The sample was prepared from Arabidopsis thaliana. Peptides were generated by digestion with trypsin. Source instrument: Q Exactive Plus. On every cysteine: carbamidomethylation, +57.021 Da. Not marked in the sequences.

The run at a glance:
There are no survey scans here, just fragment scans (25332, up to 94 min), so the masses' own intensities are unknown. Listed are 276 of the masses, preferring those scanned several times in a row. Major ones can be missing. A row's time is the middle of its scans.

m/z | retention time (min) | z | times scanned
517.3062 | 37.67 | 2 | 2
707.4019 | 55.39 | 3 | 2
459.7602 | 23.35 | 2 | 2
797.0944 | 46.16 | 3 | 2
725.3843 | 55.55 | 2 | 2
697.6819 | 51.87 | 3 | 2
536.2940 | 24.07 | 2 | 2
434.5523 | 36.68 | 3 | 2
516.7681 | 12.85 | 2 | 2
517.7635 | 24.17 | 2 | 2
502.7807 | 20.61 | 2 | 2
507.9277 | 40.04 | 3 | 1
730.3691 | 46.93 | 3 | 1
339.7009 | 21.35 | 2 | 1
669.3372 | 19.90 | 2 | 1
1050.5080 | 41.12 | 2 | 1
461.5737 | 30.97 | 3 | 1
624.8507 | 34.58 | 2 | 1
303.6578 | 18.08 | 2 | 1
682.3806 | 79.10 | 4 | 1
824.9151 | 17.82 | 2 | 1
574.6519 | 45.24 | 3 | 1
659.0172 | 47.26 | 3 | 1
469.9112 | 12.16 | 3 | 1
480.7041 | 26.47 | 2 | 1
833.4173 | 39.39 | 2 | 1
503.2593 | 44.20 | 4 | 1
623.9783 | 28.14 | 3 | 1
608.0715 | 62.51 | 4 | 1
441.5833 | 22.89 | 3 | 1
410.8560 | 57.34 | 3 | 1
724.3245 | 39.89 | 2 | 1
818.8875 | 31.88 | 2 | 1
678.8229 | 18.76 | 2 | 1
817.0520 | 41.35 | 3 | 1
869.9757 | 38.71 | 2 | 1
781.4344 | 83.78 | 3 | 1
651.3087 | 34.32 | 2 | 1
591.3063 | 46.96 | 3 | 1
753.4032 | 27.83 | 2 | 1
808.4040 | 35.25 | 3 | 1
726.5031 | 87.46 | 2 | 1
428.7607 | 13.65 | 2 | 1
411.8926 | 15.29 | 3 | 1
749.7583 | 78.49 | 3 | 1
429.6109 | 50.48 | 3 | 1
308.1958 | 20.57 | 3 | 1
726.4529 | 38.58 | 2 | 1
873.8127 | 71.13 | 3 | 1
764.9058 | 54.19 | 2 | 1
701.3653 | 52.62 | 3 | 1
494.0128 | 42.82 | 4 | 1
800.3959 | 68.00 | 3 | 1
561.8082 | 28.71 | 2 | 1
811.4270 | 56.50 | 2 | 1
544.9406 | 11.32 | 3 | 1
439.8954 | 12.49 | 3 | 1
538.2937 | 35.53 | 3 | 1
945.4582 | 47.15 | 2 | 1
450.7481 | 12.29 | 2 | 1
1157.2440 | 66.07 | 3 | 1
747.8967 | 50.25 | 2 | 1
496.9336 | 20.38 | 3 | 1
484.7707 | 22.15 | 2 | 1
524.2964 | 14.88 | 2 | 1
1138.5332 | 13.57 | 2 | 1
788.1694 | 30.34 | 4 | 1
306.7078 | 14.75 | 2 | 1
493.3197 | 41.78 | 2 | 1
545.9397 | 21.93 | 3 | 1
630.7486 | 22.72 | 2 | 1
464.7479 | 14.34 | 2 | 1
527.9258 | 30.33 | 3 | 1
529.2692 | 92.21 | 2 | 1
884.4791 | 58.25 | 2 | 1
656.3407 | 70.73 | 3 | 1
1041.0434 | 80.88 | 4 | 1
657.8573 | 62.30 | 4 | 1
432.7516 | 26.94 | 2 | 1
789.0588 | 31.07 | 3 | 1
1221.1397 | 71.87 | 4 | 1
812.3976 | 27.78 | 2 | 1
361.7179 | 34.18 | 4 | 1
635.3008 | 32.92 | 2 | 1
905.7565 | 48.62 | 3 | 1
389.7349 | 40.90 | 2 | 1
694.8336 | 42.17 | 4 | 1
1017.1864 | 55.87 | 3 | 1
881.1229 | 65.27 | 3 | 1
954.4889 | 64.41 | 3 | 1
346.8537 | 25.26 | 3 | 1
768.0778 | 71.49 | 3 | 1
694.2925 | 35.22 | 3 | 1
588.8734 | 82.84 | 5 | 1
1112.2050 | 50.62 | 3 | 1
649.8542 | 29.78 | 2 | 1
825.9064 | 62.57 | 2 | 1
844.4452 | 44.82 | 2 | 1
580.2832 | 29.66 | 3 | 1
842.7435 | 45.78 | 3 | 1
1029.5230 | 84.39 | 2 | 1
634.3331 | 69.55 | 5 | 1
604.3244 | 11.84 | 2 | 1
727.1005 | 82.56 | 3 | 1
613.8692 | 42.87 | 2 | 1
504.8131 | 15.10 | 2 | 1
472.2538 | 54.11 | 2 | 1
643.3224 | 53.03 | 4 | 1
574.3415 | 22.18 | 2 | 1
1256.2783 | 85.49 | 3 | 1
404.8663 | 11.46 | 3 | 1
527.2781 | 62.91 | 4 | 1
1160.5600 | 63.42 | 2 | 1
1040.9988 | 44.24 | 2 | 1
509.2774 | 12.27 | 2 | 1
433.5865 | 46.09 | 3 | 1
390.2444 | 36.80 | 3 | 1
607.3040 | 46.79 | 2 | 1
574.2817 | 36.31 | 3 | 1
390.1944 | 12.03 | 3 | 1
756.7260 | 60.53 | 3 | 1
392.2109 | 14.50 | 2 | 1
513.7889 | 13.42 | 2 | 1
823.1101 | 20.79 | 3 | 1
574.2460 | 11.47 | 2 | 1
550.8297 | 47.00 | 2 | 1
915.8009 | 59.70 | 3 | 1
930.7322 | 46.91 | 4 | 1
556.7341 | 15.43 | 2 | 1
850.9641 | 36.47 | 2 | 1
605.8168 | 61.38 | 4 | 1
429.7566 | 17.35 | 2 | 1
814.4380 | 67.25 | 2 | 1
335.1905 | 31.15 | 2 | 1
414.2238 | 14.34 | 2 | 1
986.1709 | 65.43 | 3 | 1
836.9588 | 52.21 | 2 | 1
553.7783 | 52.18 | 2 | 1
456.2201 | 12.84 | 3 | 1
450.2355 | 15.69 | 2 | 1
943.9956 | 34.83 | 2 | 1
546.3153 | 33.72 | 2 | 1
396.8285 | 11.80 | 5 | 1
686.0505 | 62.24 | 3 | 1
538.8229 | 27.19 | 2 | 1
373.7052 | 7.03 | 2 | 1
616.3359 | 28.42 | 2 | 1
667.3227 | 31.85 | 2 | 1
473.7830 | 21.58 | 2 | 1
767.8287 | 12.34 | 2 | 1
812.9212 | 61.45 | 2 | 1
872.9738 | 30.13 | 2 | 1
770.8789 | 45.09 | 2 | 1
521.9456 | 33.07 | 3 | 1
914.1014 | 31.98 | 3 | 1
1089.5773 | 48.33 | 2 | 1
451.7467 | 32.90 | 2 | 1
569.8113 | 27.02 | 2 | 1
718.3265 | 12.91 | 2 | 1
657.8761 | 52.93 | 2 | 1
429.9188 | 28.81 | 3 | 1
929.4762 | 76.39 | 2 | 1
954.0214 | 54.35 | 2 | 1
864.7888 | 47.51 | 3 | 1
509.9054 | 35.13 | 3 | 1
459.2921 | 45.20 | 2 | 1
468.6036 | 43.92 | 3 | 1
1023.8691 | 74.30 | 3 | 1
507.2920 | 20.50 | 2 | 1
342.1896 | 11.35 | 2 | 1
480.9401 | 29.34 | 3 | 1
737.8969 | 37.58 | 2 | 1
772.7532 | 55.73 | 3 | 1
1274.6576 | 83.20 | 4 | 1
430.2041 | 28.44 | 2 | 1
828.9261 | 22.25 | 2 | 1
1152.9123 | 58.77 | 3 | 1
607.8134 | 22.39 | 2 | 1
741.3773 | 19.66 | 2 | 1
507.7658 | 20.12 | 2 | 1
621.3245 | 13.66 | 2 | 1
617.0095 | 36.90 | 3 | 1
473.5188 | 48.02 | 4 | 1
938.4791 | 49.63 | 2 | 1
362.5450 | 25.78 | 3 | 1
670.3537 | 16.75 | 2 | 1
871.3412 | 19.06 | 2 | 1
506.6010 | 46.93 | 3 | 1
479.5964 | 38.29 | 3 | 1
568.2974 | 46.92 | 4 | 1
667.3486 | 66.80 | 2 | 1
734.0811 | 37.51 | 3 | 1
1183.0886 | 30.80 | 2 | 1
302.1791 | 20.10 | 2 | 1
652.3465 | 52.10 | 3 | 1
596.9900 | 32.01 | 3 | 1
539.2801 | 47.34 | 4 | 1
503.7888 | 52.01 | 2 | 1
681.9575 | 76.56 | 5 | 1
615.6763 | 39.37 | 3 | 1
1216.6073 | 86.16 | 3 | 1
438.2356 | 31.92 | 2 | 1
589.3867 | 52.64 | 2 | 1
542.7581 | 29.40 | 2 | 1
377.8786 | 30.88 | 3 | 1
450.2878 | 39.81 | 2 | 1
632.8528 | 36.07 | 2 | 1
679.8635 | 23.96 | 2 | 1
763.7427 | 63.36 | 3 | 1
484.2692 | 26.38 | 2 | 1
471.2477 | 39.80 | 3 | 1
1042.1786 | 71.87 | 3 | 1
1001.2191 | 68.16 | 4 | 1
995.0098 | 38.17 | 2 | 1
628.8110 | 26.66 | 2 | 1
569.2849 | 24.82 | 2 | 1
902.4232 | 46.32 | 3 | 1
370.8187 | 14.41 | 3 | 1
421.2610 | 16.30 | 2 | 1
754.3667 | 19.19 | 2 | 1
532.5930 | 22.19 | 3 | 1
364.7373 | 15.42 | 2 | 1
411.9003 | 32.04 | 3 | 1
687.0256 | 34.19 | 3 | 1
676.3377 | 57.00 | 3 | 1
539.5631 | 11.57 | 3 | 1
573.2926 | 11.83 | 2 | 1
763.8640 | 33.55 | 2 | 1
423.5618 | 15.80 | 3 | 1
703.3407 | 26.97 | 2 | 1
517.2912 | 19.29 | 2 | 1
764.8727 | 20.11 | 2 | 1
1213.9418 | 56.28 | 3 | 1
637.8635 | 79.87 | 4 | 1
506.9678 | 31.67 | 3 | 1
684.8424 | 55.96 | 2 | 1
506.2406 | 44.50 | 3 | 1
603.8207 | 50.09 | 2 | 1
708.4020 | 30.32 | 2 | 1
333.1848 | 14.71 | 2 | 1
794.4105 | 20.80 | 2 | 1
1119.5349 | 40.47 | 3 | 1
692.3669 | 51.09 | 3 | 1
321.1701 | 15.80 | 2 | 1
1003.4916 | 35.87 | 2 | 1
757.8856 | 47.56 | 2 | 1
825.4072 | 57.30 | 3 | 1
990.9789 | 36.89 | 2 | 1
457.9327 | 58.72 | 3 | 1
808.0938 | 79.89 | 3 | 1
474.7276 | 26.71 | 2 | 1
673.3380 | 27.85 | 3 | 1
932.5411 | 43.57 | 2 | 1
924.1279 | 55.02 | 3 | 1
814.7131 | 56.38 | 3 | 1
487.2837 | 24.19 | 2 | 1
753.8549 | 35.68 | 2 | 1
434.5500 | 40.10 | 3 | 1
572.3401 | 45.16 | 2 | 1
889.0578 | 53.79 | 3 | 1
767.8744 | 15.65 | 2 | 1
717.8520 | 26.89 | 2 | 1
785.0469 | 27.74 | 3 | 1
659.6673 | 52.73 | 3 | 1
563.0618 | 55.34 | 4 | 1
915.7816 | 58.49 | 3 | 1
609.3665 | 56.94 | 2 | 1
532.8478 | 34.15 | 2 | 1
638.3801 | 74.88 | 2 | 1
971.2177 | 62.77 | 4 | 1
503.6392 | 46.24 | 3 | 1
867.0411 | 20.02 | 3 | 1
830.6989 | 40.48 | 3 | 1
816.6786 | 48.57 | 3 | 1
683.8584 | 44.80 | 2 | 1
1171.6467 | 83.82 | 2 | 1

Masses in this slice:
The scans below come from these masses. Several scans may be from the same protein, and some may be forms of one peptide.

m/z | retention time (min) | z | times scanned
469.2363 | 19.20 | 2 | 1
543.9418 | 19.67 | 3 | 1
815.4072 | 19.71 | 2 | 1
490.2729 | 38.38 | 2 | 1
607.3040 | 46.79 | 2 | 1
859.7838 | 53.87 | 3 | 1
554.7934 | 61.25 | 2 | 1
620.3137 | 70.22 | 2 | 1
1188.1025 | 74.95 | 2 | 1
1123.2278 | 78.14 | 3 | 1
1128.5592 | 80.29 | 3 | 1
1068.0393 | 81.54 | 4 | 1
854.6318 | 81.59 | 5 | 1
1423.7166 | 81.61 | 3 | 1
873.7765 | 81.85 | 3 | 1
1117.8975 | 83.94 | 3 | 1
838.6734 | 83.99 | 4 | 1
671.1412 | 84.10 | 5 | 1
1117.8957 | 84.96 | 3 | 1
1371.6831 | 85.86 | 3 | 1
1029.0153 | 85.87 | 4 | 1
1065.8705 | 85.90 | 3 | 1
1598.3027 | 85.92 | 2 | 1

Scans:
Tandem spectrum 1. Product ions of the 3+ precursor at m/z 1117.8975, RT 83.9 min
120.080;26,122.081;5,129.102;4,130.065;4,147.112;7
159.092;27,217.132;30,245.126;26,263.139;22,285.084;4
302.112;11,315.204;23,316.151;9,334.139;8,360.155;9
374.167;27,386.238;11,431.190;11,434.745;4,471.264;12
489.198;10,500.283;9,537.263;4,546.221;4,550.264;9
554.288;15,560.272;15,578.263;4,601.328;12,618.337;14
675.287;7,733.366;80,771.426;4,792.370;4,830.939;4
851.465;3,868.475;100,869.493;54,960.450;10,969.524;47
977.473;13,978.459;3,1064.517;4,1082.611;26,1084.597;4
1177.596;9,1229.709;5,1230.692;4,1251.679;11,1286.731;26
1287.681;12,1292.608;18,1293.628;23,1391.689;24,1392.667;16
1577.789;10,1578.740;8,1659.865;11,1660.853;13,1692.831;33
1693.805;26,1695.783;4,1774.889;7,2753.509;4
Top candidate: RTNVFDPFSLDVWDPFEGFLTPGLTNAPAK
Reliability: 0.99
Protein: 17.4 kDa class I heat shock protein (HSP17.4A, P19036)
Annotation: imm(F) 120.080, y(1)-H2O 129.102, y(1) 147.112, imm(W) 159.092, int PF-CO 217.132, int PF 245.126, int WD 302.112, y(3) 315.204, int SLD 316.151, int FEG 334.139, int FDP 360.155, int PFE 374.167, y(4) 386.238, int PFEG 431.190, y(9)++ 434.745, b(4) 471.264, int DPFE 489.198, y(5) 500.283, int PGLTNA 554.288, int PFSLD 560.272, int PFEGF 578.263, y(6) 601.328, b(5) 618.337, b(6) 733.366, y(8) 771.426, y(9)-NH3 851.465, y(9) 868.475, b(8)-NH3 960.450, y(10) 969.524, b(8) 977.473, b(9) 1064.517, y(11) 1082.611, b(10) 1177.596, y(12) 1229.709, y(13) 1286.731, b(11) 1292.608, b(12) 1391.689, b(13) 1577.789, y(16) 1659.865, b(14) 1692.831, y(17) 1774.889

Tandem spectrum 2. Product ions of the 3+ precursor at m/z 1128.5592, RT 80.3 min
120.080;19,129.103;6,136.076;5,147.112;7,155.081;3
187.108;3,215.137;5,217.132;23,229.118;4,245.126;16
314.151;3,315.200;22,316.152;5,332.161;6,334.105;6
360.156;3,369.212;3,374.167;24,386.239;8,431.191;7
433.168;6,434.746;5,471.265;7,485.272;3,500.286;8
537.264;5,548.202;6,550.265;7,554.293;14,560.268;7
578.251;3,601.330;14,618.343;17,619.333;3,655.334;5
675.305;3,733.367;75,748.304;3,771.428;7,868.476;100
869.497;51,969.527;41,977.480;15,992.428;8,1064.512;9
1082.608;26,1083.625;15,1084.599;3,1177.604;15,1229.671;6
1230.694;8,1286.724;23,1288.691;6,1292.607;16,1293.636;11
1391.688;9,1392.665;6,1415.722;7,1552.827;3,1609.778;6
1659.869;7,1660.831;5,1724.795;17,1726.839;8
Relative to scan 1, this peptide measures about 31.99 Da heavier. Shared peaks include that scan's y(6), y(8), y(9), y(9)++, y(10), y(11), y(13) and y(16). Shifted by that mass: scan 1's b(13) to 1609.778, b(14) to 1724.795.
Top candidate: RTNVFDPFSLDVW(diox)DPFEGFLTPGLTNAPAK
Reliability: 0.90
Protein: 17.4 kDa class I heat shock protein (HSP17.4A, P19036)
Annotation: imm(F) 120.080, y(1)-H2O 129.103, y(1) 147.112, int PG 155.081, int LT 215.137, int PF-CO 217.132, int LD 229.118, int PF 245.126, int PFS-H2O 314.151, y(3) 315.200, int SLD 316.152, int PFS 332.161, int FDP 360.156, y(4)-NH3 369.212, int PFE 374.167, y(4) 386.239, int PFEG 431.191, int DVW(diox) 433.168, y(9)++ 434.746, b(4) 471.265, y(10)++ 485.272, y(5) 500.286, int PGLTNA 554.293, int PFSLD 560.268, y(6) 601.330, b(5) 618.343, b(6) 733.367, y(8) 771.428, y(9) 868.476, y(10) 969.527, b(8) 977.480, b(9) 1064.512, y(11) 1082.608, b(10) 1177.604, y(12) 1229.671, y(13) 1286.724, b(11) 1292.607, b(12) 1391.688, b(13) 1609.778, y(16) 1659.869, b(14) 1724.795

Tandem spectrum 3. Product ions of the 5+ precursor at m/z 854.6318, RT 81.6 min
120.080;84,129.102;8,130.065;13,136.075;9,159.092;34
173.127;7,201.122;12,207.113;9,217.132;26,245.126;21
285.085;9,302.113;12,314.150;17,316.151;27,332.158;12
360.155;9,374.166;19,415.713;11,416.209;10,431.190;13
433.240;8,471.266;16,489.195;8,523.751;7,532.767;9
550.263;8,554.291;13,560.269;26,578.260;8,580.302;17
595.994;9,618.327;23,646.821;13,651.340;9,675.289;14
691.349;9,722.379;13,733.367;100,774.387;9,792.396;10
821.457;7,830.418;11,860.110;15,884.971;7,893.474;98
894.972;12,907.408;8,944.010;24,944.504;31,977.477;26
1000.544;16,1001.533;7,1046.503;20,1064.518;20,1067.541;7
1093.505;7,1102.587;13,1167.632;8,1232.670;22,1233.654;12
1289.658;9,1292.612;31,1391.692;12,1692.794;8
Relative to scan 1, this peptide measures about 917.45 Da heavier. The peaks in common include scan 1's b(4), b(5), b(6), b(8), b(9), b(11) and b(12). Moved by the same mass, divided by the ion's charge: scan 1's y(3) to 1232.670 (y(12) here), y(9)++ to 893.474 (y(18)++ here).
Top candidate: RTNVFDPFSLDVWDPFEGFLTPGLTNAPAKDVAAFTNAK
Reliability: 0.99
Protein: 17.4 kDa class I heat shock protein (HSP17.4A, P19036)
Annotation: imm(F) 120.080, y(1)-H2O 129.102, imm(W) 159.092, y(2)-NH3 201.122, int PF-CO 217.132, int PF 245.126, int WD 302.113, int PFS-H2O 314.150, int SLD 316.151, int PFS 332.158, int FDP 360.155, b(7)++ 415.713, y(4)-NH3 416.209, int PFEG 431.190, y(4) 433.240, b(4) 471.266, int DPFE 489.195, b(9)-H2O++ 523.751, b(9)++ 532.767, int PGLTNA 554.291, int PFSLD 560.269, int PFEGF 578.260, y(5) 580.302, y(18)+++ 595.994, b(5) 618.327, b(11)++ 646.821, y(6) 651.340, y(7) 722.379, b(6) 733.367, y(8) 821.457, b(7) 830.418, y(18)-NH3++ 884.971, y(18)++ 893.474, y(19)++ 944.010, y(19)++ isotope 944.504, b(8) 977.477, y(20)++ 1000.544, b(9)-H2O 1046.503, b(9) 1064.518, y(22)++ 1102.587, y(12) 1232.670, b(11) 1292.612, b(12) 1391.692, b(14) 1692.794

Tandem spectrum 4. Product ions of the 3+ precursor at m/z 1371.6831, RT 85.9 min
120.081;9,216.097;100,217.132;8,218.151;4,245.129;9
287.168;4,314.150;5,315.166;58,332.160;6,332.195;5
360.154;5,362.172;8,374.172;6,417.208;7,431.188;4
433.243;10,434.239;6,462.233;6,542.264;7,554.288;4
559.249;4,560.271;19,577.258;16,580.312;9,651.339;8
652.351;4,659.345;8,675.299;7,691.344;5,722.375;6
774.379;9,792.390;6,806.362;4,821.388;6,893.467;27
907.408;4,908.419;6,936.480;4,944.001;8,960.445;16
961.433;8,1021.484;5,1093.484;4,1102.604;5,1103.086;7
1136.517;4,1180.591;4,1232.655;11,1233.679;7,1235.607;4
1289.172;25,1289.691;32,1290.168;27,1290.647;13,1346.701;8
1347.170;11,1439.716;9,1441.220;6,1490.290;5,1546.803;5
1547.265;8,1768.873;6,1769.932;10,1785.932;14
Relative to scan 3, this peptide measures about 156.10 Da lighter. Shared peaks include scan 3's y(4), y(5), y(6), y(7), y(12), y(18)++, y(19)++ and y(22)++. Moved by the same mass: scan 3's b(4) to 315.166 (b(3) here), b(5) to 462.233 (b(4) here), b(6) to 577.258 (b(5) here), b(8) to 821.388 (b(7) here), b(9) to 908.419 (b(8) here).
Top candidate: TNVFDPFSLDVWDPFEGFLTPGLTNAPAKDVAAFTNAK
Reliability: 0.99
Protein: 17.4 kDa class I heat shock protein (HSP17.4A, P19036)
Annotation: imm(F) 120.081, b(2) 216.097, int PF-CO 217.132, y(2) 218.151, int PF 245.129, a(3) 287.168, int PFS-H2O 314.150, b(3) 315.166, int PFS 332.160, y(3) 332.195, int FDP 360.154, int VFD 362.172, int PFE 374.172, y(4) 433.243, a(4) 434.239, b(4) 462.233, int PGLTNA 554.288, b(5)-H2O 559.249, int PFSLD 560.271, b(5) 577.258, y(5) 580.312, y(6) 651.339, y(13)++ 652.351, int PFEGFL 691.344, y(7) 722.375, b(7) 821.388, y(18)++ 893.467, b(8) 908.419, y(9) 936.480, y(19)++ 944.001, b(9) 1021.484, y(22)++ 1102.604, b(10) 1136.517, y(12) 1232.655, b(11) 1235.607, y(25)++ 1289.172, y(26)++ 1346.701, y(27)++ 1439.716, y(33)++ 1768.873, y(18) 1785.932

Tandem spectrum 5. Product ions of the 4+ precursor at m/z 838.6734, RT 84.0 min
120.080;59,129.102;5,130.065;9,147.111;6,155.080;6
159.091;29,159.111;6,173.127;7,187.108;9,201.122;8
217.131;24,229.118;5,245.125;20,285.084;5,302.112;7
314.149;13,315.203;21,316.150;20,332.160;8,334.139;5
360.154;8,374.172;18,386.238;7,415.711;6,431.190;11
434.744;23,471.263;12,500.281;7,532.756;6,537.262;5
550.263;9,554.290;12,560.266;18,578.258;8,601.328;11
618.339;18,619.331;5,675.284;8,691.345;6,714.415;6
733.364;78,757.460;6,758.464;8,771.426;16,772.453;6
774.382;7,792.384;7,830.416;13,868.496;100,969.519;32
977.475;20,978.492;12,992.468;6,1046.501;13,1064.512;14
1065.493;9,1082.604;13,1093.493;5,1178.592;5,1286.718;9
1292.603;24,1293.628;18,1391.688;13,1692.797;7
Same neutral mass as scan 1, in a different charge state and at about the same time. The peaks in common include scan 1's y(4), y(5), y(6), y(8), y(9)++, y(10), y(11) and y(13).
Top candidate: RTNVFDPFSLDVWDPFEGFLTPGLTNAPAK
Reliability: 0.99
Protein: 17.4 kDa class I heat shock protein (HSP17.4A, P19036)
Annotation: imm(F) 120.080, y(1)-H2O 129.102, y(1) 147.111, int PG 155.080, imm(W) 159.091, y(2)-NH3 201.122, int PF-CO 217.131, int LD 229.118, int PF 245.125, int WD 302.112, int PFS-H2O 314.149, y(3) 315.203, int SLD 316.150, int PFS 332.160, int FEG 334.139, int FDP 360.154, int PFE 374.172, y(4) 386.238, b(7)++ 415.711, int PFEG 431.190, y(9)++ 434.744, b(4) 471.263, y(5) 500.281, b(9)++ 532.756, int PGLTNA 554.290, int PFSLD 560.266, int PFEGF 578.258, y(6) 601.328, b(5) 618.339, int PFEGFL 691.345, y(7) 714.415, b(6) 733.364, y(8) 771.426, y(28)++++ 774.382, b(7) 830.416, y(9) 868.496, y(10) 969.519, b(8) 977.475, b(9)-H2O 1046.501, b(9) 1064.512, y(11) 1082.604, y(13) 1286.718, b(11) 1292.603, b(12) 1391.688, b(14) 1692.797

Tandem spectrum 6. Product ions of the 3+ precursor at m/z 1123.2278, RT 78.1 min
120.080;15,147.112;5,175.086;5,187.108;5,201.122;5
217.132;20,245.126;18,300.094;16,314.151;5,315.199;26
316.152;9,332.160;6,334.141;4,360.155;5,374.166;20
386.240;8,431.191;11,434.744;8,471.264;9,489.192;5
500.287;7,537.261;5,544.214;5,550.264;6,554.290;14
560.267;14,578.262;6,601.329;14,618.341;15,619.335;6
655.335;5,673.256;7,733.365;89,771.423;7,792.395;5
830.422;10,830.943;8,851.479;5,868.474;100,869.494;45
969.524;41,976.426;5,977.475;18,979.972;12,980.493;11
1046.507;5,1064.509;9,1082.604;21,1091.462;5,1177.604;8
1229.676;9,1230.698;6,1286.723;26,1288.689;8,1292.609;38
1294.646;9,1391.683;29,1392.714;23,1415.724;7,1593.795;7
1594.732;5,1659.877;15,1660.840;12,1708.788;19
Compared with scan 1, the neutral mass is about 15.99 Da heavier. The peaks in common include that scan's y(6), y(8), y(9), y(9)++, y(10), y(11), y(13) and y(16). Shifted by that mass: that scan's b(13) to 1593.795, b(14) to 1708.788.
Top candidate: RTNVFDPFSLDVW(ox)DPFEGFLTPGLTNAPAK
Reliability: 0.90
Protein: 17.4 kDa class I heat shock protein (HSP17.4A, P19036)
Annotation: imm(F) 120.080, y(1) 147.112, y(2)-NH3 201.122, int PF-CO 217.132, int PF 245.126, int PFS-H2O 314.151, y(3) 315.199, int PFS 332.160, int FEG 334.141, int FDP 360.155, int PFE 374.166, y(4) 386.240, int PFEG 431.191, y(9)++ 434.744, b(4) 471.264, int DPFE 489.192, y(5) 500.287, int PGLTNA 554.290, int PFSLD 560.267, int PFEGF 578.262, y(6) 601.329, b(5) 618.341, b(6) 733.365, y(8) 771.423, b(7) 830.422, y(9)-NH3 851.479, y(9) 868.474, y(10) 969.524, b(8) 977.475, y(18)-H2O++ 979.972, y(18)-NH3++ 980.493, b(9)-H2O 1046.507, b(9) 1064.509, y(11) 1082.604, b(10) 1177.604, y(12) 1229.676, y(13) 1286.723, b(11) 1292.609, b(12) 1391.683, y(14) 1415.724, b(13) 1593.795, y(16) 1659.877, b(14) 1708.788

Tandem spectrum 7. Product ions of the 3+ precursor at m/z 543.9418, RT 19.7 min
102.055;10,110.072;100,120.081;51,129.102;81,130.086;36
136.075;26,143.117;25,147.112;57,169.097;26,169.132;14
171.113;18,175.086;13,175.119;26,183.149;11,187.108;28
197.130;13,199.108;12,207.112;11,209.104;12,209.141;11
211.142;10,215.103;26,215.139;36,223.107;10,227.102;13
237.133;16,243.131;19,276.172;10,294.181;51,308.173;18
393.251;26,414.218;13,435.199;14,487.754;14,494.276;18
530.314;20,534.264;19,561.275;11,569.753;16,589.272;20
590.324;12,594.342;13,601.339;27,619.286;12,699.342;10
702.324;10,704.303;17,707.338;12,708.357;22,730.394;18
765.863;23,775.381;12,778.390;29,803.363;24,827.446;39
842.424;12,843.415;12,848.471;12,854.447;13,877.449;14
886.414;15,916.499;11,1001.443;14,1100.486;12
Top candidate: VDW(ox)RETPEAHVFK
Reliability: 0.70
Protein: 17.4 kDa class I heat shock protein (HSP17.4A, P19036) (or a close relative), if the peptide is right
Annotation: imm(E) 102.055, imm(H) 110.072, imm(F) 120.081, y(1)-H2O 129.102, y(1)-NH3 130.086, y(1) 147.112, int TP-CO 171.113, a(2) 187.108, y(3)++ 197.130, int TP 199.108, int AH 209.104, int HV-CO 209.141, b(2) 215.103, int PE 227.102, int HV 237.133, y(2)-H2O 276.172, y(2) 294.181, int AHV 308.173, y(3) 393.251, y(7)++ 414.218, int PEAH 435.199, y(4) 530.314, int PEAHV 534.264, int W(ox)RET 589.272, y(5) 601.339, b(10)++ 619.286, y(11)-H2O++ 699.342, b(5) 702.324, y(11)++ 708.357, y(6) 730.394, y(12)++ 765.863, b(6) 803.363, y(7) 827.446, b(9) 1100.486

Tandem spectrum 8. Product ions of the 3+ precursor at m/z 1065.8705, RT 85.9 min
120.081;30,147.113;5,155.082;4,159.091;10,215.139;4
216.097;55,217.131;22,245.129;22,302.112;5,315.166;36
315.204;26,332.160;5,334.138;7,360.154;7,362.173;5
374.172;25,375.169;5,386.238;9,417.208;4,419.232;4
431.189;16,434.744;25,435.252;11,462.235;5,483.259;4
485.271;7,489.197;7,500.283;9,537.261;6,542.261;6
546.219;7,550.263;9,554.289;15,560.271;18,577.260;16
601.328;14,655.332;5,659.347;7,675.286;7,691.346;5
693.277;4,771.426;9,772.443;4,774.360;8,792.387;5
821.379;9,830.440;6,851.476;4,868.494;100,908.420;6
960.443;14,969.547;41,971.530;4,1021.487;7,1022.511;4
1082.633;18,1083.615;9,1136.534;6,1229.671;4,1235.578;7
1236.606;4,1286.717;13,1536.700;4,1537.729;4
Against scan 5, this peptide measures about 156.07 Da lighter. The peaks in common include that scan's y(3), y(4), y(5), y(6), y(8), y(9), y(9)++ and y(13). Shifted by that mass: scan 5's b(9) to 908.420 (b(8) here), b(11) to 1136.534 (b(10) here), b(14) to 1536.700 (b(13) here).
Top candidate: TNVFDPFSLDVWDPFEGFLTPGLTNAPAK
Reliability: 0.90
Protein: 17.4 kDa class I heat shock protein (HSP17.4A, P19036)
Annotation: imm(F) 120.081, y(1) 147.113, int PG 155.082, imm(W) 159.091, int LT 215.139, b(2) 216.097, int PF-CO 217.131, int PF 245.129, int WD 302.112, b(3) 315.166, y(3) 315.204, int PFS 332.160, int FEG 334.138, int FDP 360.154, int VFD 362.173, int PFE 374.172, y(4) 386.238, int GFLT 419.232, int PFEG 431.189, y(9)++ 434.744, b(4) 462.235, y(5)-NH3 483.259, y(10)++ 485.271, int DPFE 489.197, y(5) 500.283, int PGLTNA 554.289, int PFSLD 560.271, b(5) 577.260, y(6) 601.328, int PFEGFL 691.346, y(8) 771.426, b(7) 821.379, y(16)++ 830.440, y(9)-NH3 851.476, y(9) 868.494, b(8) 908.420, y(10) 969.547, b(9) 1021.487, y(11) 1082.633, b(10) 1136.534, y(12) 1229.671, b(11) 1235.578, y(13) 1286.717, b(13) 1536.700

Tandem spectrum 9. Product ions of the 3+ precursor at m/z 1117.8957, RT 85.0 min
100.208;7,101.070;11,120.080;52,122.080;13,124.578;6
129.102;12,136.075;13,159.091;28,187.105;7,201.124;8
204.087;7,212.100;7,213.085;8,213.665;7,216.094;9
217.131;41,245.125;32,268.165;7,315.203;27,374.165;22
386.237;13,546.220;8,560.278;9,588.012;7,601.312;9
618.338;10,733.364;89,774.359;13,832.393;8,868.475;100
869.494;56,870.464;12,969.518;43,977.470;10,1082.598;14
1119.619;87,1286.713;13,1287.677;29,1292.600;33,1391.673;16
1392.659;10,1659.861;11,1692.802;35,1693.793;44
Same neutral mass as scan 5, at another charge. The peaks in common include scan 5's b(11), b(12), b(14), y(3), y(4), y(10), y(11) and y(13).
Top candidate: RTNVFDPFSLDVWDPFEGFLTPGLTNAPAK
Reliability: 0.90
Protein: 17.4 kDa class I heat shock protein (HSP17.4A, P19036)
Annotation: imm(F) 120.080, y(1)-H2O 129.102, imm(W) 159.091, y(2)-NH3 201.124, int DP 213.085, int PF-CO 217.131, int PF 245.125, int PGL 268.165, y(3) 315.203, y(4) 386.237, b(5)-NH3 601.312, b(5) 618.338, b(6) 733.364, y(9) 868.475, y(10) 969.518, b(8) 977.470, y(11) 1082.598, y(13) 1286.713, b(11) 1292.600, b(12) 1391.673, y(16) 1659.861, b(14) 1692.802, b(14) isotope 1693.793

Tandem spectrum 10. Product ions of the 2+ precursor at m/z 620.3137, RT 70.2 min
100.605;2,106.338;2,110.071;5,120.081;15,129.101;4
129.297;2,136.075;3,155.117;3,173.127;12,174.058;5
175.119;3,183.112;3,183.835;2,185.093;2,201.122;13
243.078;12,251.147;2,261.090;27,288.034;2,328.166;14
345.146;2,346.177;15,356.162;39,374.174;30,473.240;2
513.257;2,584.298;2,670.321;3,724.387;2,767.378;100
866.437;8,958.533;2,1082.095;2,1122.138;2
Top candidate: (ac)-MSLVPSFFGGR
Reliability: 0.99
Protein: 17.4 kDa class I heat shock protein (HSP17.4A, P19036)
Annotation: imm(F) 120.081, int SL-CO 173.127, b(1) 174.058, y(1) 175.119, int SL-H2O 183.112, int PS 185.093, int SL 201.122, b(2)-H2O 243.078, b(2) 261.090, a(3) 346.177, b(3)-H2O 356.162, b(3) 374.174, b(4) 473.240, y(6) 670.321, y(7) 767.378, y(8) 866.437

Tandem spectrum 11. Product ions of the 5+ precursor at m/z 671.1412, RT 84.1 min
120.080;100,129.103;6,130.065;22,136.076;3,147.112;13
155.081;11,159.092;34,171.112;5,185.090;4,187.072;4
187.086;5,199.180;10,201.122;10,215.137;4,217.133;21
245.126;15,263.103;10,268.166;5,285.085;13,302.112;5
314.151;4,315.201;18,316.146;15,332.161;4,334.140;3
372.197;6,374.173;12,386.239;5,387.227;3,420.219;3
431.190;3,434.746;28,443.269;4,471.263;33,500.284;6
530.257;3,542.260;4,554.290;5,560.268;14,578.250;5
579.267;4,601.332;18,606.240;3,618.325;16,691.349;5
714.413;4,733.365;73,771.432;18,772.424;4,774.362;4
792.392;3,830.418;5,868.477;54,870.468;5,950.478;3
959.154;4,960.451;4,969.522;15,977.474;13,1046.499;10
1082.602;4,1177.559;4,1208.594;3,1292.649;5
Same neutral mass as scan 1, at another charge and at about the same time. Shared peaks include scan 1's y(4), y(5), y(6), y(8), y(9), y(9)++, y(10) and y(11).
Top candidate: RTNVFDPFSLDVWDPFEGFLTPGLTNAPAK
Reliability: 0.99
Protein: 17.4 kDa class I heat shock protein (HSP17.4A, P19036)
Annotation: imm(F) 120.080, y(1)-H2O 129.103, y(1) 147.112, int PG 155.081, imm(W) 159.092, int GL 171.112, int EG 187.072, y(2)-NH3 201.122, int LT 215.137, int PF-CO 217.133, int PF 245.126, int FD 263.103, int PGL 268.166, int WD 302.112, int PFS-H2O 314.151, y(3) 315.201, int SLD 316.146, int PFS 332.161, int FEG 334.140, b(3) 372.197, y(4) 386.239, int PFEG 431.190, y(9)++ 434.746, a(4) 443.269, b(4) 471.263, y(5) 500.284, int PGLTNA 554.290, int PFSLD 560.268, y(6) 601.332, b(5) 618.325, y(7) 714.413, b(6) 733.365, y(8) 771.432, b(7) 830.418, y(9) 868.477, b(8)-NH3 960.451, y(10) 969.522, b(8) 977.474, b(9)-H2O 1046.499, y(11) 1082.602, b(11) 1292.649

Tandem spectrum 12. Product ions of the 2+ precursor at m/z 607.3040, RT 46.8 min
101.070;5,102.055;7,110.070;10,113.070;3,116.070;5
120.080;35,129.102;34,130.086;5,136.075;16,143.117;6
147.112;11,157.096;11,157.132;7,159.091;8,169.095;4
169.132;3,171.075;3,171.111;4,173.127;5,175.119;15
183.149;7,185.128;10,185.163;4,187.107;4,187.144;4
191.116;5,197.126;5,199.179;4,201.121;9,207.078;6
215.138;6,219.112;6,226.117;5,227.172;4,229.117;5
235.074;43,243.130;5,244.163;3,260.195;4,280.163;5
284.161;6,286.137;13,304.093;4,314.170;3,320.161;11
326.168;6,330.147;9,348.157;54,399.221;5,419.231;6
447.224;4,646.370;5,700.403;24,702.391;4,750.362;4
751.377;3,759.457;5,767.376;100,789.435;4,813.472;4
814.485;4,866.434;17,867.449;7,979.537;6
Relative to scan 10, this peptide measures about 26.02 Da lighter. Shared peaks include scan 10's y(1), y(7) and y(8). Shifted by that mass: scan 10's b(2) to 235.074, b(3) to 348.157, b(4) to 447.224.
Top candidate: M(ox)SLVPSFFGGR
Reliability: 0.90
Protein: 17.4 kDa class I heat shock protein (HSP17.4A, P19036)
Annotation: imm(F) 120.080, int VP-CO 169.132, b(2)-CH4SO 171.075, int SL-CO 173.127, y(1) 175.119, int VP 197.126, int SL 201.121, a(2) 207.078, b(2) 235.074, b(3)-CH4SO 284.161, a(3) 320.161, b(3)-H2O 330.147, b(3) 348.157, a(4) 419.231, b(4) 447.224, y(7)-NH3 750.362, y(7) 767.376, y(8) 866.434, y(9) 979.537

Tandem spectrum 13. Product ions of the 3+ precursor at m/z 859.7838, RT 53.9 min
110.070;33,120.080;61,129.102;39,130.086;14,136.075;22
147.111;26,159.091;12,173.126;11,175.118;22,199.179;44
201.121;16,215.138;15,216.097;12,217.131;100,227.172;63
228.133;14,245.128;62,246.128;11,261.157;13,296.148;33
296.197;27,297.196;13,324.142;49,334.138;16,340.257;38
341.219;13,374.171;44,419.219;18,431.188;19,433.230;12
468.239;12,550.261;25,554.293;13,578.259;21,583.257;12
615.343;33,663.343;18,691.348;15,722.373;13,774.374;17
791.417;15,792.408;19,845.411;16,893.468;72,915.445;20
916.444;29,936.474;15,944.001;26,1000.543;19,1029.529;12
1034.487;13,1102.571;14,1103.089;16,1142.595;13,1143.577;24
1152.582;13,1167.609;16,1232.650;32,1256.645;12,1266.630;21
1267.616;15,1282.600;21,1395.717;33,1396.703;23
Relative to scan 4, this peptide measures about 1535.70 Da lighter. Shared peaks include scan 4's y(7), y(9), y(12), y(18)++ and y(19)++.
Top candidate: PFEGFLTPGLTNAPAKDVAAFTNAK
Reliability: 0.90
Protein: 17.4 kDa class I heat shock protein (HSP17.4A, P19036)
Annotation: imm(F) 120.080, y(1)-H2O 129.102, y(1)-NH3 130.086, y(1) 147.111, y(2)-NH3 201.121, int LT 215.138, int TN 216.097, a(2) 217.131, b(2) 245.128, int FL 261.157, int FEG 334.138, b(3) 374.171, b(4) 431.188, a(5) 550.261, int PGLTNA 554.293, b(5) 578.259, a(6) 663.343, b(6) 691.348, y(7) 722.373, b(7)-H2O 774.374, b(7) 792.408, y(18)++ 893.468, y(9) 936.474, y(19)++ 944.001, y(20)++ 1000.543, y(22)++ 1102.571, b(11)-H2O 1142.595, y(12) 1232.650, b(12)-H2O 1256.645

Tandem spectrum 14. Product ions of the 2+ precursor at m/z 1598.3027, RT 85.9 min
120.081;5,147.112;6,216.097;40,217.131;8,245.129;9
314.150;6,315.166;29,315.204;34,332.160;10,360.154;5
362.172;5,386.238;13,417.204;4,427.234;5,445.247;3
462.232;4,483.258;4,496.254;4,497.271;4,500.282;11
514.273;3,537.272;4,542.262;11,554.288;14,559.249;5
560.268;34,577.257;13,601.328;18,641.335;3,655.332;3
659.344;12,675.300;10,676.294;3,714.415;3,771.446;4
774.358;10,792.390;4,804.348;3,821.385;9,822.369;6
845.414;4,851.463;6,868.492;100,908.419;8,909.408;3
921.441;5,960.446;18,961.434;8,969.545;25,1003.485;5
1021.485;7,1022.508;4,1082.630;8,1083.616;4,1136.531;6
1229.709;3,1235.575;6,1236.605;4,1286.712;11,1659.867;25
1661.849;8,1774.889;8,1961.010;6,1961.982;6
Same neutral mass as scan 8, in a different charge state and at about the same time. Recurring here: scan 8's y(3), y(4), y(5), y(6), y(9), y(10), y(11) and y(13).
Top candidate: TNVFDPFSLDVWDPFEGFLTPGLTNAPAK
Reliability: 0.90
Protein: 17.4 kDa class I heat shock protein (HSP17.4A, P19036)
Annotation: imm(F) 120.081, y(1) 147.112, b(2) 216.097, int PF-CO 217.131, int PF 245.129, int PFS-H2O 314.150, b(3) 315.166, y(3) 315.204, int PFS 332.160, int FDP 360.154, int VFD 362.172, y(4) 386.238, int PFSL 445.247, b(4) 462.232, y(5)-NH3 483.258, y(5) 500.282, b(5)-H2O 559.249, int PFSLD 560.268, b(5) 577.257, y(6) 601.328, int PFSLDV 659.344, y(7) 714.415, y(8) 771.446, b(7)-NH3 804.348, b(7) 821.385, y(9)-NH3 851.463, y(9) 868.492, b(8) 908.419, y(10) 969.545, b(9)-H2O 1003.485, b(9) 1021.485, y(11) 1082.630, b(10) 1136.531, y(12) 1229.709, b(11) 1235.575, y(13) 1286.712, y(16) 1659.867, y(17) 1774.889, y(18) 1961.010

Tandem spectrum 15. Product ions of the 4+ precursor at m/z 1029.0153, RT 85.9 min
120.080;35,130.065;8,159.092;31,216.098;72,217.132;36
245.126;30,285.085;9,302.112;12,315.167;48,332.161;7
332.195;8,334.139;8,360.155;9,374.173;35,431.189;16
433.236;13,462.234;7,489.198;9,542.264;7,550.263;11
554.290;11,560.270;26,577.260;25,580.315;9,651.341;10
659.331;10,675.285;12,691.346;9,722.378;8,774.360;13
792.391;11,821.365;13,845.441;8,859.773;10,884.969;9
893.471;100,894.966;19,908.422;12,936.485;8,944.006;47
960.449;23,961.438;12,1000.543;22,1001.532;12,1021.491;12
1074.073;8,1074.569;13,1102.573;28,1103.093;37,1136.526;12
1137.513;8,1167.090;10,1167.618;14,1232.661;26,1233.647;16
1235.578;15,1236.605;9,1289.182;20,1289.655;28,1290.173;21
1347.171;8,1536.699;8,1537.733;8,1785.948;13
The same neutral mass as scan 4, in a different charge state and at about the same time. Recurring here: scan 4's y(6), y(7), y(9), y(12), y(18), y(18)++, y(19)++ and y(25)++.
Top candidate: TNVFDPFSLDVWDPFEGFLTPGLTNAPAKDVAAFTNAK
Reliability: 0.99
Protein: 17.4 kDa class I heat shock protein (HSP17.4A, P19036)
Annotation: imm(F) 120.080, imm(W) 159.092, b(2) 216.098, int PF-CO 217.132, int PF 245.126, int WD 302.112, b(3) 315.167, int PFS 332.161, y(3) 332.195, int FEG 334.139, int FDP 360.155, int PFE 374.173, int PFEG 431.189, y(4) 433.236, b(4) 462.234, int DPFE 489.198, int PGLTNA 554.290, int PFSLD 560.270, b(5) 577.260, y(5) 580.315, y(6) 651.341, int PFEGFL 691.346, y(7) 722.378, y(25)+++ 859.773, y(18)-NH3++ 884.969, y(18)++ 893.471, b(8) 908.422, y(9) 936.485, y(19)++ 944.006, y(20)++ 1000.543, b(9) 1021.491, y(21)++ 1074.073, y(21)++ isotope 1074.569, y(22)++ 1102.573, b(10) 1136.526, y(23)++ 1167.090, y(12) 1232.661, b(11) 1235.578, y(25)++ 1289.182, b(13) 1536.699, y(18) 1785.948

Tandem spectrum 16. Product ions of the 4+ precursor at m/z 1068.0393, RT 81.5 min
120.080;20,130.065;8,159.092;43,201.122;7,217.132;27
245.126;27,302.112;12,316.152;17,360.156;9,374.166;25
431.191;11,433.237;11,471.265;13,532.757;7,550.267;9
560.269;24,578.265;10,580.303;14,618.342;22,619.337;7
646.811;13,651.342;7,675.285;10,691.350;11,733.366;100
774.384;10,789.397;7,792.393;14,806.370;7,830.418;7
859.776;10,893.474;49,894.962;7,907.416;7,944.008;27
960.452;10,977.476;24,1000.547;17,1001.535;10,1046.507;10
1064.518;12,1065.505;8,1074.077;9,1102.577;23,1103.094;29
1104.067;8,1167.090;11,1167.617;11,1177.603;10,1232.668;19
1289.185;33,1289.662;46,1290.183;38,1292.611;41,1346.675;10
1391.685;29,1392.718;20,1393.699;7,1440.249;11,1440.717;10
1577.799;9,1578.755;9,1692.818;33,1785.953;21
The same neutral mass as scan 3, at another charge and at about the same time. Shared peaks include scan 3's y(4), y(5), y(6), y(12), y(18)++, y(19)++, y(20)++ and y(22)++.
Top candidate: RTNVFDPFSLDVWDPFEGFLTPGLTNAPAKDVAAFTNAK
Reliability: 0.99
Protein: 17.4 kDa class I heat shock protein (HSP17.4A, P19036)
Annotation: imm(F) 120.080, imm(W) 159.092, y(2)-NH3 201.122, int PF-CO 217.132, int PF 245.126, int WD 302.112, int SLD 316.152, int FDP 360.156, int PFEG 431.191, y(4) 433.237, b(4) 471.265, b(9)++ 532.757, int PFSLD 560.269, y(5) 580.303, b(5) 618.342, b(11)++ 646.811, y(6) 651.342, b(6) 733.366, b(13)++ 789.397, b(7) 830.418, y(25)+++ 859.776, y(18)++ 893.474, y(19)++ 944.008, b(8)-NH3 960.452, b(8) 977.476, y(20)++ 1000.547, b(9)-H2O 1046.507, b(9) 1064.518, y(21)++ 1074.077, y(22)++ 1102.577, y(23)++ 1167.090, b(10) 1177.603, y(12) 1232.668, y(25)++ 1289.185, b(11) 1292.611, y(26)++ 1346.675, b(12) 1391.685, b(13) 1577.799, b(14) 1692.818, y(18) 1785.953

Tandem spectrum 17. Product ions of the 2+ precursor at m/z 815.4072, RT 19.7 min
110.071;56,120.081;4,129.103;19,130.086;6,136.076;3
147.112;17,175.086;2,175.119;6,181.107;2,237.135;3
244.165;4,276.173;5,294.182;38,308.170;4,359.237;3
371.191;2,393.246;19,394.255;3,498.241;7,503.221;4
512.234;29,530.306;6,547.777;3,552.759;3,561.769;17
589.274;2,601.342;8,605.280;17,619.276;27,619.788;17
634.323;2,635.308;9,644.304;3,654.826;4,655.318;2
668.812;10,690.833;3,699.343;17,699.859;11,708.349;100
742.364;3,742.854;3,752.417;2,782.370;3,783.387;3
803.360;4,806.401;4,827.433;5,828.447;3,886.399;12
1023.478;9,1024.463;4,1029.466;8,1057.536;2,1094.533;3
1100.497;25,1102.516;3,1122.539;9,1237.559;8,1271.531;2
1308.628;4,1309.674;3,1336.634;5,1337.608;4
Top candidate: VDW(ox)RETPEAHVFK
Reliability: 0.70
Protein: 17.4 kDa class I heat shock protein (HSP17.4A, P19036) (or a close relative), if the peptide is right
Annotation: imm(H) 110.071, imm(F) 120.081, y(1)-H2O 129.103, y(1)-NH3 130.086, y(1) 147.112, int HV 237.135, y(2) 294.182, int AHV 308.170, y(3) 393.246, y(4) 530.306, int W(ox)RET 589.274, y(5) 601.342, b(10)++ 619.276, b(11)++ 668.812, y(11)-H2O++ 699.343, y(11)++ 708.349, b(12)++ 742.364, b(6) 803.360, parent-H2O++ 806.401, y(7) 827.433, b(8) 1029.466, y(9) 1057.536, b(9) 1100.497, b(10) 1237.559, a(11) 1308.628, b(11) 1336.634

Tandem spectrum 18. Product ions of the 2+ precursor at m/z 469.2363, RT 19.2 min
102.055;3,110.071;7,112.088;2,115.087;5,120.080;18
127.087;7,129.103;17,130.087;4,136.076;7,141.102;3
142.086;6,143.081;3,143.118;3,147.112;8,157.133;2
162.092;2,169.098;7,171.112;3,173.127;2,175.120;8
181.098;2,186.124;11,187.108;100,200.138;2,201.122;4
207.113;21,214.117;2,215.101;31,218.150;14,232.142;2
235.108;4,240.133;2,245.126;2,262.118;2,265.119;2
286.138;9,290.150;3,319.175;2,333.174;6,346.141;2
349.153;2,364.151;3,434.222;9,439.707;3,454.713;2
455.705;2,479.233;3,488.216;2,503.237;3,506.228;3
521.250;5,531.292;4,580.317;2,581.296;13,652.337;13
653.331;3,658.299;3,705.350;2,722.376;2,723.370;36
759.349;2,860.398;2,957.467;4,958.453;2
Top candidate: DVAAFTN(deam)AK
Reliability: 0.99
Protein: 17.4 kDa class I heat shock protein (HSP17.4A, P19036) (or a close relative)
Annotation: int AA-CO 115.087, imm(F) 120.080, y(1)-H2O 129.103, y(1)-NH3 130.087, int AA 143.081, int VA-CO 143.118, y(1) 147.112, int VA 171.112, a(2) 187.108, y(2)-H2O 200.138, y(2)-NH3 201.122, b(2) 215.101, y(2) 218.150, b(3) 286.138, int AAF 290.150, y(3) 333.174, int FTN(deam) 364.151, y(4) 434.222, y(5) 581.296, y(6) 652.337, y(7)-H2O 705.350, y(7) 723.370

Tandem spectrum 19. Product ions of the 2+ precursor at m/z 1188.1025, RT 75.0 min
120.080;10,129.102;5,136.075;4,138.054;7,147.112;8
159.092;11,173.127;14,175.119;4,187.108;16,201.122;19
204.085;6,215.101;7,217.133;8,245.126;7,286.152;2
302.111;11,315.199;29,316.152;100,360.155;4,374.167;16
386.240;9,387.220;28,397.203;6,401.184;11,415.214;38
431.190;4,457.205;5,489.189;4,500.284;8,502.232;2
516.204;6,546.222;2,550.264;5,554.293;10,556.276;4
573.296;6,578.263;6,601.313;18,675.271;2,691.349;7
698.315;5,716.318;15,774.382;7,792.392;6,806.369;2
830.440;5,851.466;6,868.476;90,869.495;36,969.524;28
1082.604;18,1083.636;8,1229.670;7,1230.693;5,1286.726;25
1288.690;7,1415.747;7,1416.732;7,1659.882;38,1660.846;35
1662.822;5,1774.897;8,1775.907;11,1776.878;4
Relative to scan 8, the neutral mass is about 820.40 Da lighter. Recurring here: scan 8's y(1), y(3), y(4), y(5), y(9), y(12), y(13) and y(16)++. Moved by the same mass: scan 8's b(13) to 716.318 (b(6) here).
Top candidate: SLDVWDPFEGFLTPGLTNAPAK
Reliability: 0.99
Protein: 17.4 kDa class I heat shock protein (HSP17.4A, P19036)
Annotation: imm(F) 120.080, y(1)-H2O 129.102, y(1) 147.112, imm(W) 159.092, a(2) 173.127, int DV-CO 187.108, b(2) 201.122, int DV 215.101, int PF-CO 217.133, int PF 245.126, int VW 286.152, int WD 302.111, y(3) 315.199, b(3) 316.152, int DPF 360.155, int PFE 374.167, y(4) 386.240, a(4) 387.220, b(4)-H2O 397.203, b(4) 415.214, int PFEG 431.190, y(5) 500.284, int DVWD 516.204, int PGLTNA 554.293, b(6)-H2O 698.315, b(6) 716.318, y(16)++ 830.440, y(9)-NH3 851.466, y(9) 868.476, y(10) 969.524, y(11) 1082.604, y(12) 1229.670, y(13) 1286.726, y(14) 1415.747, y(16) 1659.882, b(16) 1774.897, b(16) isotope 1775.907

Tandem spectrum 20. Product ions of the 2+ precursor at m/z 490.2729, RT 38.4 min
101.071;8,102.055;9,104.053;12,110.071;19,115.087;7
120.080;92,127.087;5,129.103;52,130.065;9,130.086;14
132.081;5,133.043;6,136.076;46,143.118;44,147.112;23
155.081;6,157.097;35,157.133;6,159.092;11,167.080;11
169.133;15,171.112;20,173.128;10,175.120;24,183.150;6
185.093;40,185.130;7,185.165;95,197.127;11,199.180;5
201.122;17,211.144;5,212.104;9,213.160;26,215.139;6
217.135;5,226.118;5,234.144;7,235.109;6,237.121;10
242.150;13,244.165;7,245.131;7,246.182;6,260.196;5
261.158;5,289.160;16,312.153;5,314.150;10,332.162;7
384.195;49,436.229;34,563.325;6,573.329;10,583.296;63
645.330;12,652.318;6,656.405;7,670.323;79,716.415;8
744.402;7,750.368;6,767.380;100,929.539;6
Relative to scan 12, the neutral mass is about 234.06 Da lighter. Recurring here: that scan's y(1) and y(7). Shifted by that mass: that scan's b(4) to 213.160 (b(2) here).
Top candidate: LVPSFFGGR
Reliability: 0.99
Protein: 17.4 kDa class I heat shock protein (HSP17.4A, P19036)
Annotation: imm(F) 120.080, int PS-CO 157.097, int PS-H2O 167.080, int VP-CO 169.133, y(1) 175.120, int PS 185.093, a(2) 185.165, int VP 197.127, b(2) 213.160, int SF 235.109, y(3) 289.160, y(7)++ 384.195, y(4) 436.229, y(5) 583.296, y(6)-H2O 652.318, y(6) 670.323, y(7) 767.380

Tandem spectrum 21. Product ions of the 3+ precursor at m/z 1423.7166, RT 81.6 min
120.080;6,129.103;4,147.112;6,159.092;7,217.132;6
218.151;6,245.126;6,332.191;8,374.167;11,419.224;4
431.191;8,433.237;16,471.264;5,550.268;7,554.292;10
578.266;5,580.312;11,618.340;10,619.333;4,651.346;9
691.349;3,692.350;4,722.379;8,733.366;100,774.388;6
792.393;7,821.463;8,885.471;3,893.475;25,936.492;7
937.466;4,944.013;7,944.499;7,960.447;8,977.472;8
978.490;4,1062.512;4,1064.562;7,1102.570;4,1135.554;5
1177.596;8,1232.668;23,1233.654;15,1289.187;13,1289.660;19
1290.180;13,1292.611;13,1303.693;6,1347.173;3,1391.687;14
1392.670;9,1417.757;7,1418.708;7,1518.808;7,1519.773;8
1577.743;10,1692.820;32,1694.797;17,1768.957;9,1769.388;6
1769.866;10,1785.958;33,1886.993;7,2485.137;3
The same neutral mass as scan 16, at another charge and at about the same time. The peaks in common include that scan's y(5), y(6), y(12), y(18), y(18)++, y(19)++, y(22)++ and y(25)++.
Top candidate: RTNVFDPFSLDVWDPFEGFLTPGLTNAPAKDVAAFTNAK
Reliability: 0.99
Protein: 17.4 kDa class I heat shock protein (HSP17.4A, P19036)
Annotation: imm(F) 120.080, y(1)-H2O 129.103, y(1) 147.112, imm(W) 159.092, int PF-CO 217.132, y(2) 218.151, int PF 245.126, y(3) 332.191, int PFEG 431.191, y(4) 433.237, b(4) 471.264, int PGLTNA 554.292, y(5) 580.312, b(5) 618.340, y(6) 651.346, y(7) 722.379, b(6) 733.366, y(8) 821.463, y(18)++ 893.475, y(9) 936.492, y(19)++ 944.013, b(8)-NH3 960.447, b(8) 977.472, y(10) 1064.562, y(22)++ 1102.570, b(10) 1177.596, y(12) 1232.668, y(25)++ 1289.187, b(11) 1292.611, y(13) 1303.693, b(12) 1391.687, y(14) 1417.757, y(15) 1518.808, b(13) 1577.743, b(14) 1692.820, y(18)-NH3 1768.957, y(18) 1785.958, y(19) 1886.993

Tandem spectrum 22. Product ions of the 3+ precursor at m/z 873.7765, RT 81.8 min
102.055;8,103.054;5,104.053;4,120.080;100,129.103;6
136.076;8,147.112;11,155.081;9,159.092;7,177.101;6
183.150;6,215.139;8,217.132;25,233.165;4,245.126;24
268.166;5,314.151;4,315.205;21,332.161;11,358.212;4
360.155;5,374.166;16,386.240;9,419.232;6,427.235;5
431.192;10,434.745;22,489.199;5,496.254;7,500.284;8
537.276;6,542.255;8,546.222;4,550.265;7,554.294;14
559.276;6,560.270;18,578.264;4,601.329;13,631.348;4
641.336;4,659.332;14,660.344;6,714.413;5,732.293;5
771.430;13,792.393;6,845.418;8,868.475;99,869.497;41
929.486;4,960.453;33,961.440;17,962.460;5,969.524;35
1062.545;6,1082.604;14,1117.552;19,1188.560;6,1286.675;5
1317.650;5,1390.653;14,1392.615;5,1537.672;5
Compared with scan 19, this peptide measures about 244.12 Da heavier. Shared peaks include scan 19's y(1), y(3), y(4), y(5), y(9), y(10) and y(11). Shifted by that mass: that scan's b(3) to 560.270 (b(5) here), b(4) to 659.332 (b(6) here), b(6) to 960.453 (b(8) here).
Top candidate: PFSLDVWDPFEGFLTPGLTNAPAK
Reliability: 0.99
Protein: 17.4 kDa class I heat shock protein (HSP17.4A, P19036)
Annotation: imm(E) 102.055, imm(F) 120.080, y(1)-H2O 129.103, y(1) 147.112, int PG 155.081, imm(W) 159.092, int LT 215.139, a(2) 217.132, b(2) 245.126, int PGL 268.166, b(3)-H2O 314.151, y(3) 315.205, b(3) 332.161, int DPF 360.155, y(4) 386.240, b(4)-H2O 427.235, int PFEG 431.192, y(9)++ 434.745, int DPFE 489.199, y(5) 500.284, b(5)-H2O 542.255, int PGLTNA 554.294, b(5) 560.270, int PFEGF 578.264, y(6) 601.329, a(6) 631.348, b(6)-H2O 641.336, b(6) 659.332, y(7) 714.413, y(8) 771.430, b(7) 845.418, y(9) 868.475, b(8) 960.453, y(10) 969.524, y(11) 1082.604, b(12) 1390.653, b(13) 1537.672

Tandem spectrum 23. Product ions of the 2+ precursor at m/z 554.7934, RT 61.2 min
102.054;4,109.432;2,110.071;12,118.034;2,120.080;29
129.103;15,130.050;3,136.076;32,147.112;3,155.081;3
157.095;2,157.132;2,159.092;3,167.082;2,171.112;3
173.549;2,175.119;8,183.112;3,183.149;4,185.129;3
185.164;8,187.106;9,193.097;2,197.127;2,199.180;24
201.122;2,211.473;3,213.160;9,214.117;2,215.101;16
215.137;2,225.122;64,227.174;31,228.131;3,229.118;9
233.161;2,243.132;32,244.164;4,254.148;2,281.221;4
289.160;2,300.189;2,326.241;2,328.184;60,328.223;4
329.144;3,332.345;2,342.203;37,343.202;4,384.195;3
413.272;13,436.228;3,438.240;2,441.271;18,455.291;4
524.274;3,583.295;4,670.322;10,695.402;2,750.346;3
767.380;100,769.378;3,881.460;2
Relative to scan 10, this peptide measures about 131.04 Da lighter. Shared peaks include scan 10's y(1), y(6) and y(7). Shifted by that mass: that scan's b(2) to 130.050 (b(1) here), b(3) to 243.132 (b(2) here), b(4) to 342.203 (b(3) here).
Top candidate: (ac)-SLVPSFFGGR
Reliability: 0.99
Protein: 17.4 kDa class I heat shock protein (HSP17.4A, P19036)
Annotation: a(1) 102.054, imm(F) 120.080, b(1) 130.050, y(1) 175.119, int LV-CO 185.164, int VP 197.127, int LV 213.160, a(2) 215.137, b(2)-H2O 225.122, b(2) 243.132, y(3) 289.160, b(3) 342.203, y(7)++ 384.195, y(4) 436.228, y(5) 583.295, y(6) 670.322, y(7)-NH3 750.346, y(7) 767.380

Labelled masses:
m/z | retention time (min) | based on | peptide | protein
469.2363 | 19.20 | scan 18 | DVAAFTN(deam)AK | HSP17.4A (or a close relative)
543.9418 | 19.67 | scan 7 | VDW(ox)RETPEAHVFK (uncertain) | HSP17.4A (or a close relative), if the peptide is right
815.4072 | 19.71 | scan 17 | VDW(ox)RETPEAHVFK (uncertain) | HSP17.4A (or a close relative), if the peptide is right
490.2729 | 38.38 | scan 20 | LVPSFFGGR | HSP17.4A
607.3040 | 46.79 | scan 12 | M(ox)SLVPSFFGGR | HSP17.4A
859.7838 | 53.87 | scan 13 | PFEGFLTPGLTNAPAKDVAAFTNAK | HSP17.4A
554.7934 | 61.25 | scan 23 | (ac)-SLVPSFFGGR | HSP17.4A
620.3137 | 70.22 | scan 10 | (ac)-MSLVPSFFGGR | HSP17.4A
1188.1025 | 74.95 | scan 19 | SLDVWDPFEGFLTPGLTNAPAK | HSP17.4A
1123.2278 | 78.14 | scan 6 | RTNVFDPFSLDVW(ox)DPFEGFLTPGLTNAPAK | HSP17.4A
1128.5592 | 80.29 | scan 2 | RTNVFDPFSLDVW(diox)DPFEGFLTPGLTNAPAK | HSP17.4A
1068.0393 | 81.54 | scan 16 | RTNVFDPFSLDVWDPFEGFLTPGLTNAPAKDVAAFTNAK | HSP17.4A
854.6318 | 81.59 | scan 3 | RTNVFDPFSLDVWDPFEGFLTPGLTNAPAKDVAAFTNAK | HSP17.4A
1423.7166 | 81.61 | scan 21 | RTNVFDPFSLDVWDPFEGFLTPGLTNAPAKDVAAFTNAK | HSP17.4A
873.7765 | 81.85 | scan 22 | PFSLDVWDPFEGFLTPGLTNAPAK | HSP17.4A
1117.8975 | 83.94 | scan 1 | RTNVFDPFSLDVWDPFEGFLTPGLTNAPAK | HSP17.4A
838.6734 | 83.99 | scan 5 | RTNVFDPFSLDVWDPFEGFLTPGLTNAPAK | HSP17.4A
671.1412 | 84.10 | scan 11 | RTNVFDPFSLDVWDPFEGFLTPGLTNAPAK | HSP17.4A
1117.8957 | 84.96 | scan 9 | RTNVFDPFSLDVWDPFEGFLTPGLTNAPAK | HSP17.4A
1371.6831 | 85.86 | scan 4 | TNVFDPFSLDVWDPFEGFLTPGLTNAPAKDVAAFTNAK | HSP17.4A
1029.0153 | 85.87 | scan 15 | TNVFDPFSLDVWDPFEGFLTPGLTNAPAKDVAAFTNAK | HSP17.4A
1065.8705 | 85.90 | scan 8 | TNVFDPFSLDVWDPFEGFLTPGLTNAPAK | HSP17.4A
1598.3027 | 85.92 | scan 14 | TNVFDPFSLDVWDPFEGFLTPGLTNAPAK | HSP17.4A

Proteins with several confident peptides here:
- Scans 1, 2, 3, 4, 5, 6, 8, 9, 10, 11, 12, 13, 14, 15, 16, 18, 19, 20, 21, 22 and 23: 11 peptides of 17.4 kDa class I heat shock protein (HSP17.4A, P19036). These scans cover residues 1-50 of its 156 residues. 1 of the peptides could also come from a close relative. Scans 7 and 17 may belong here too.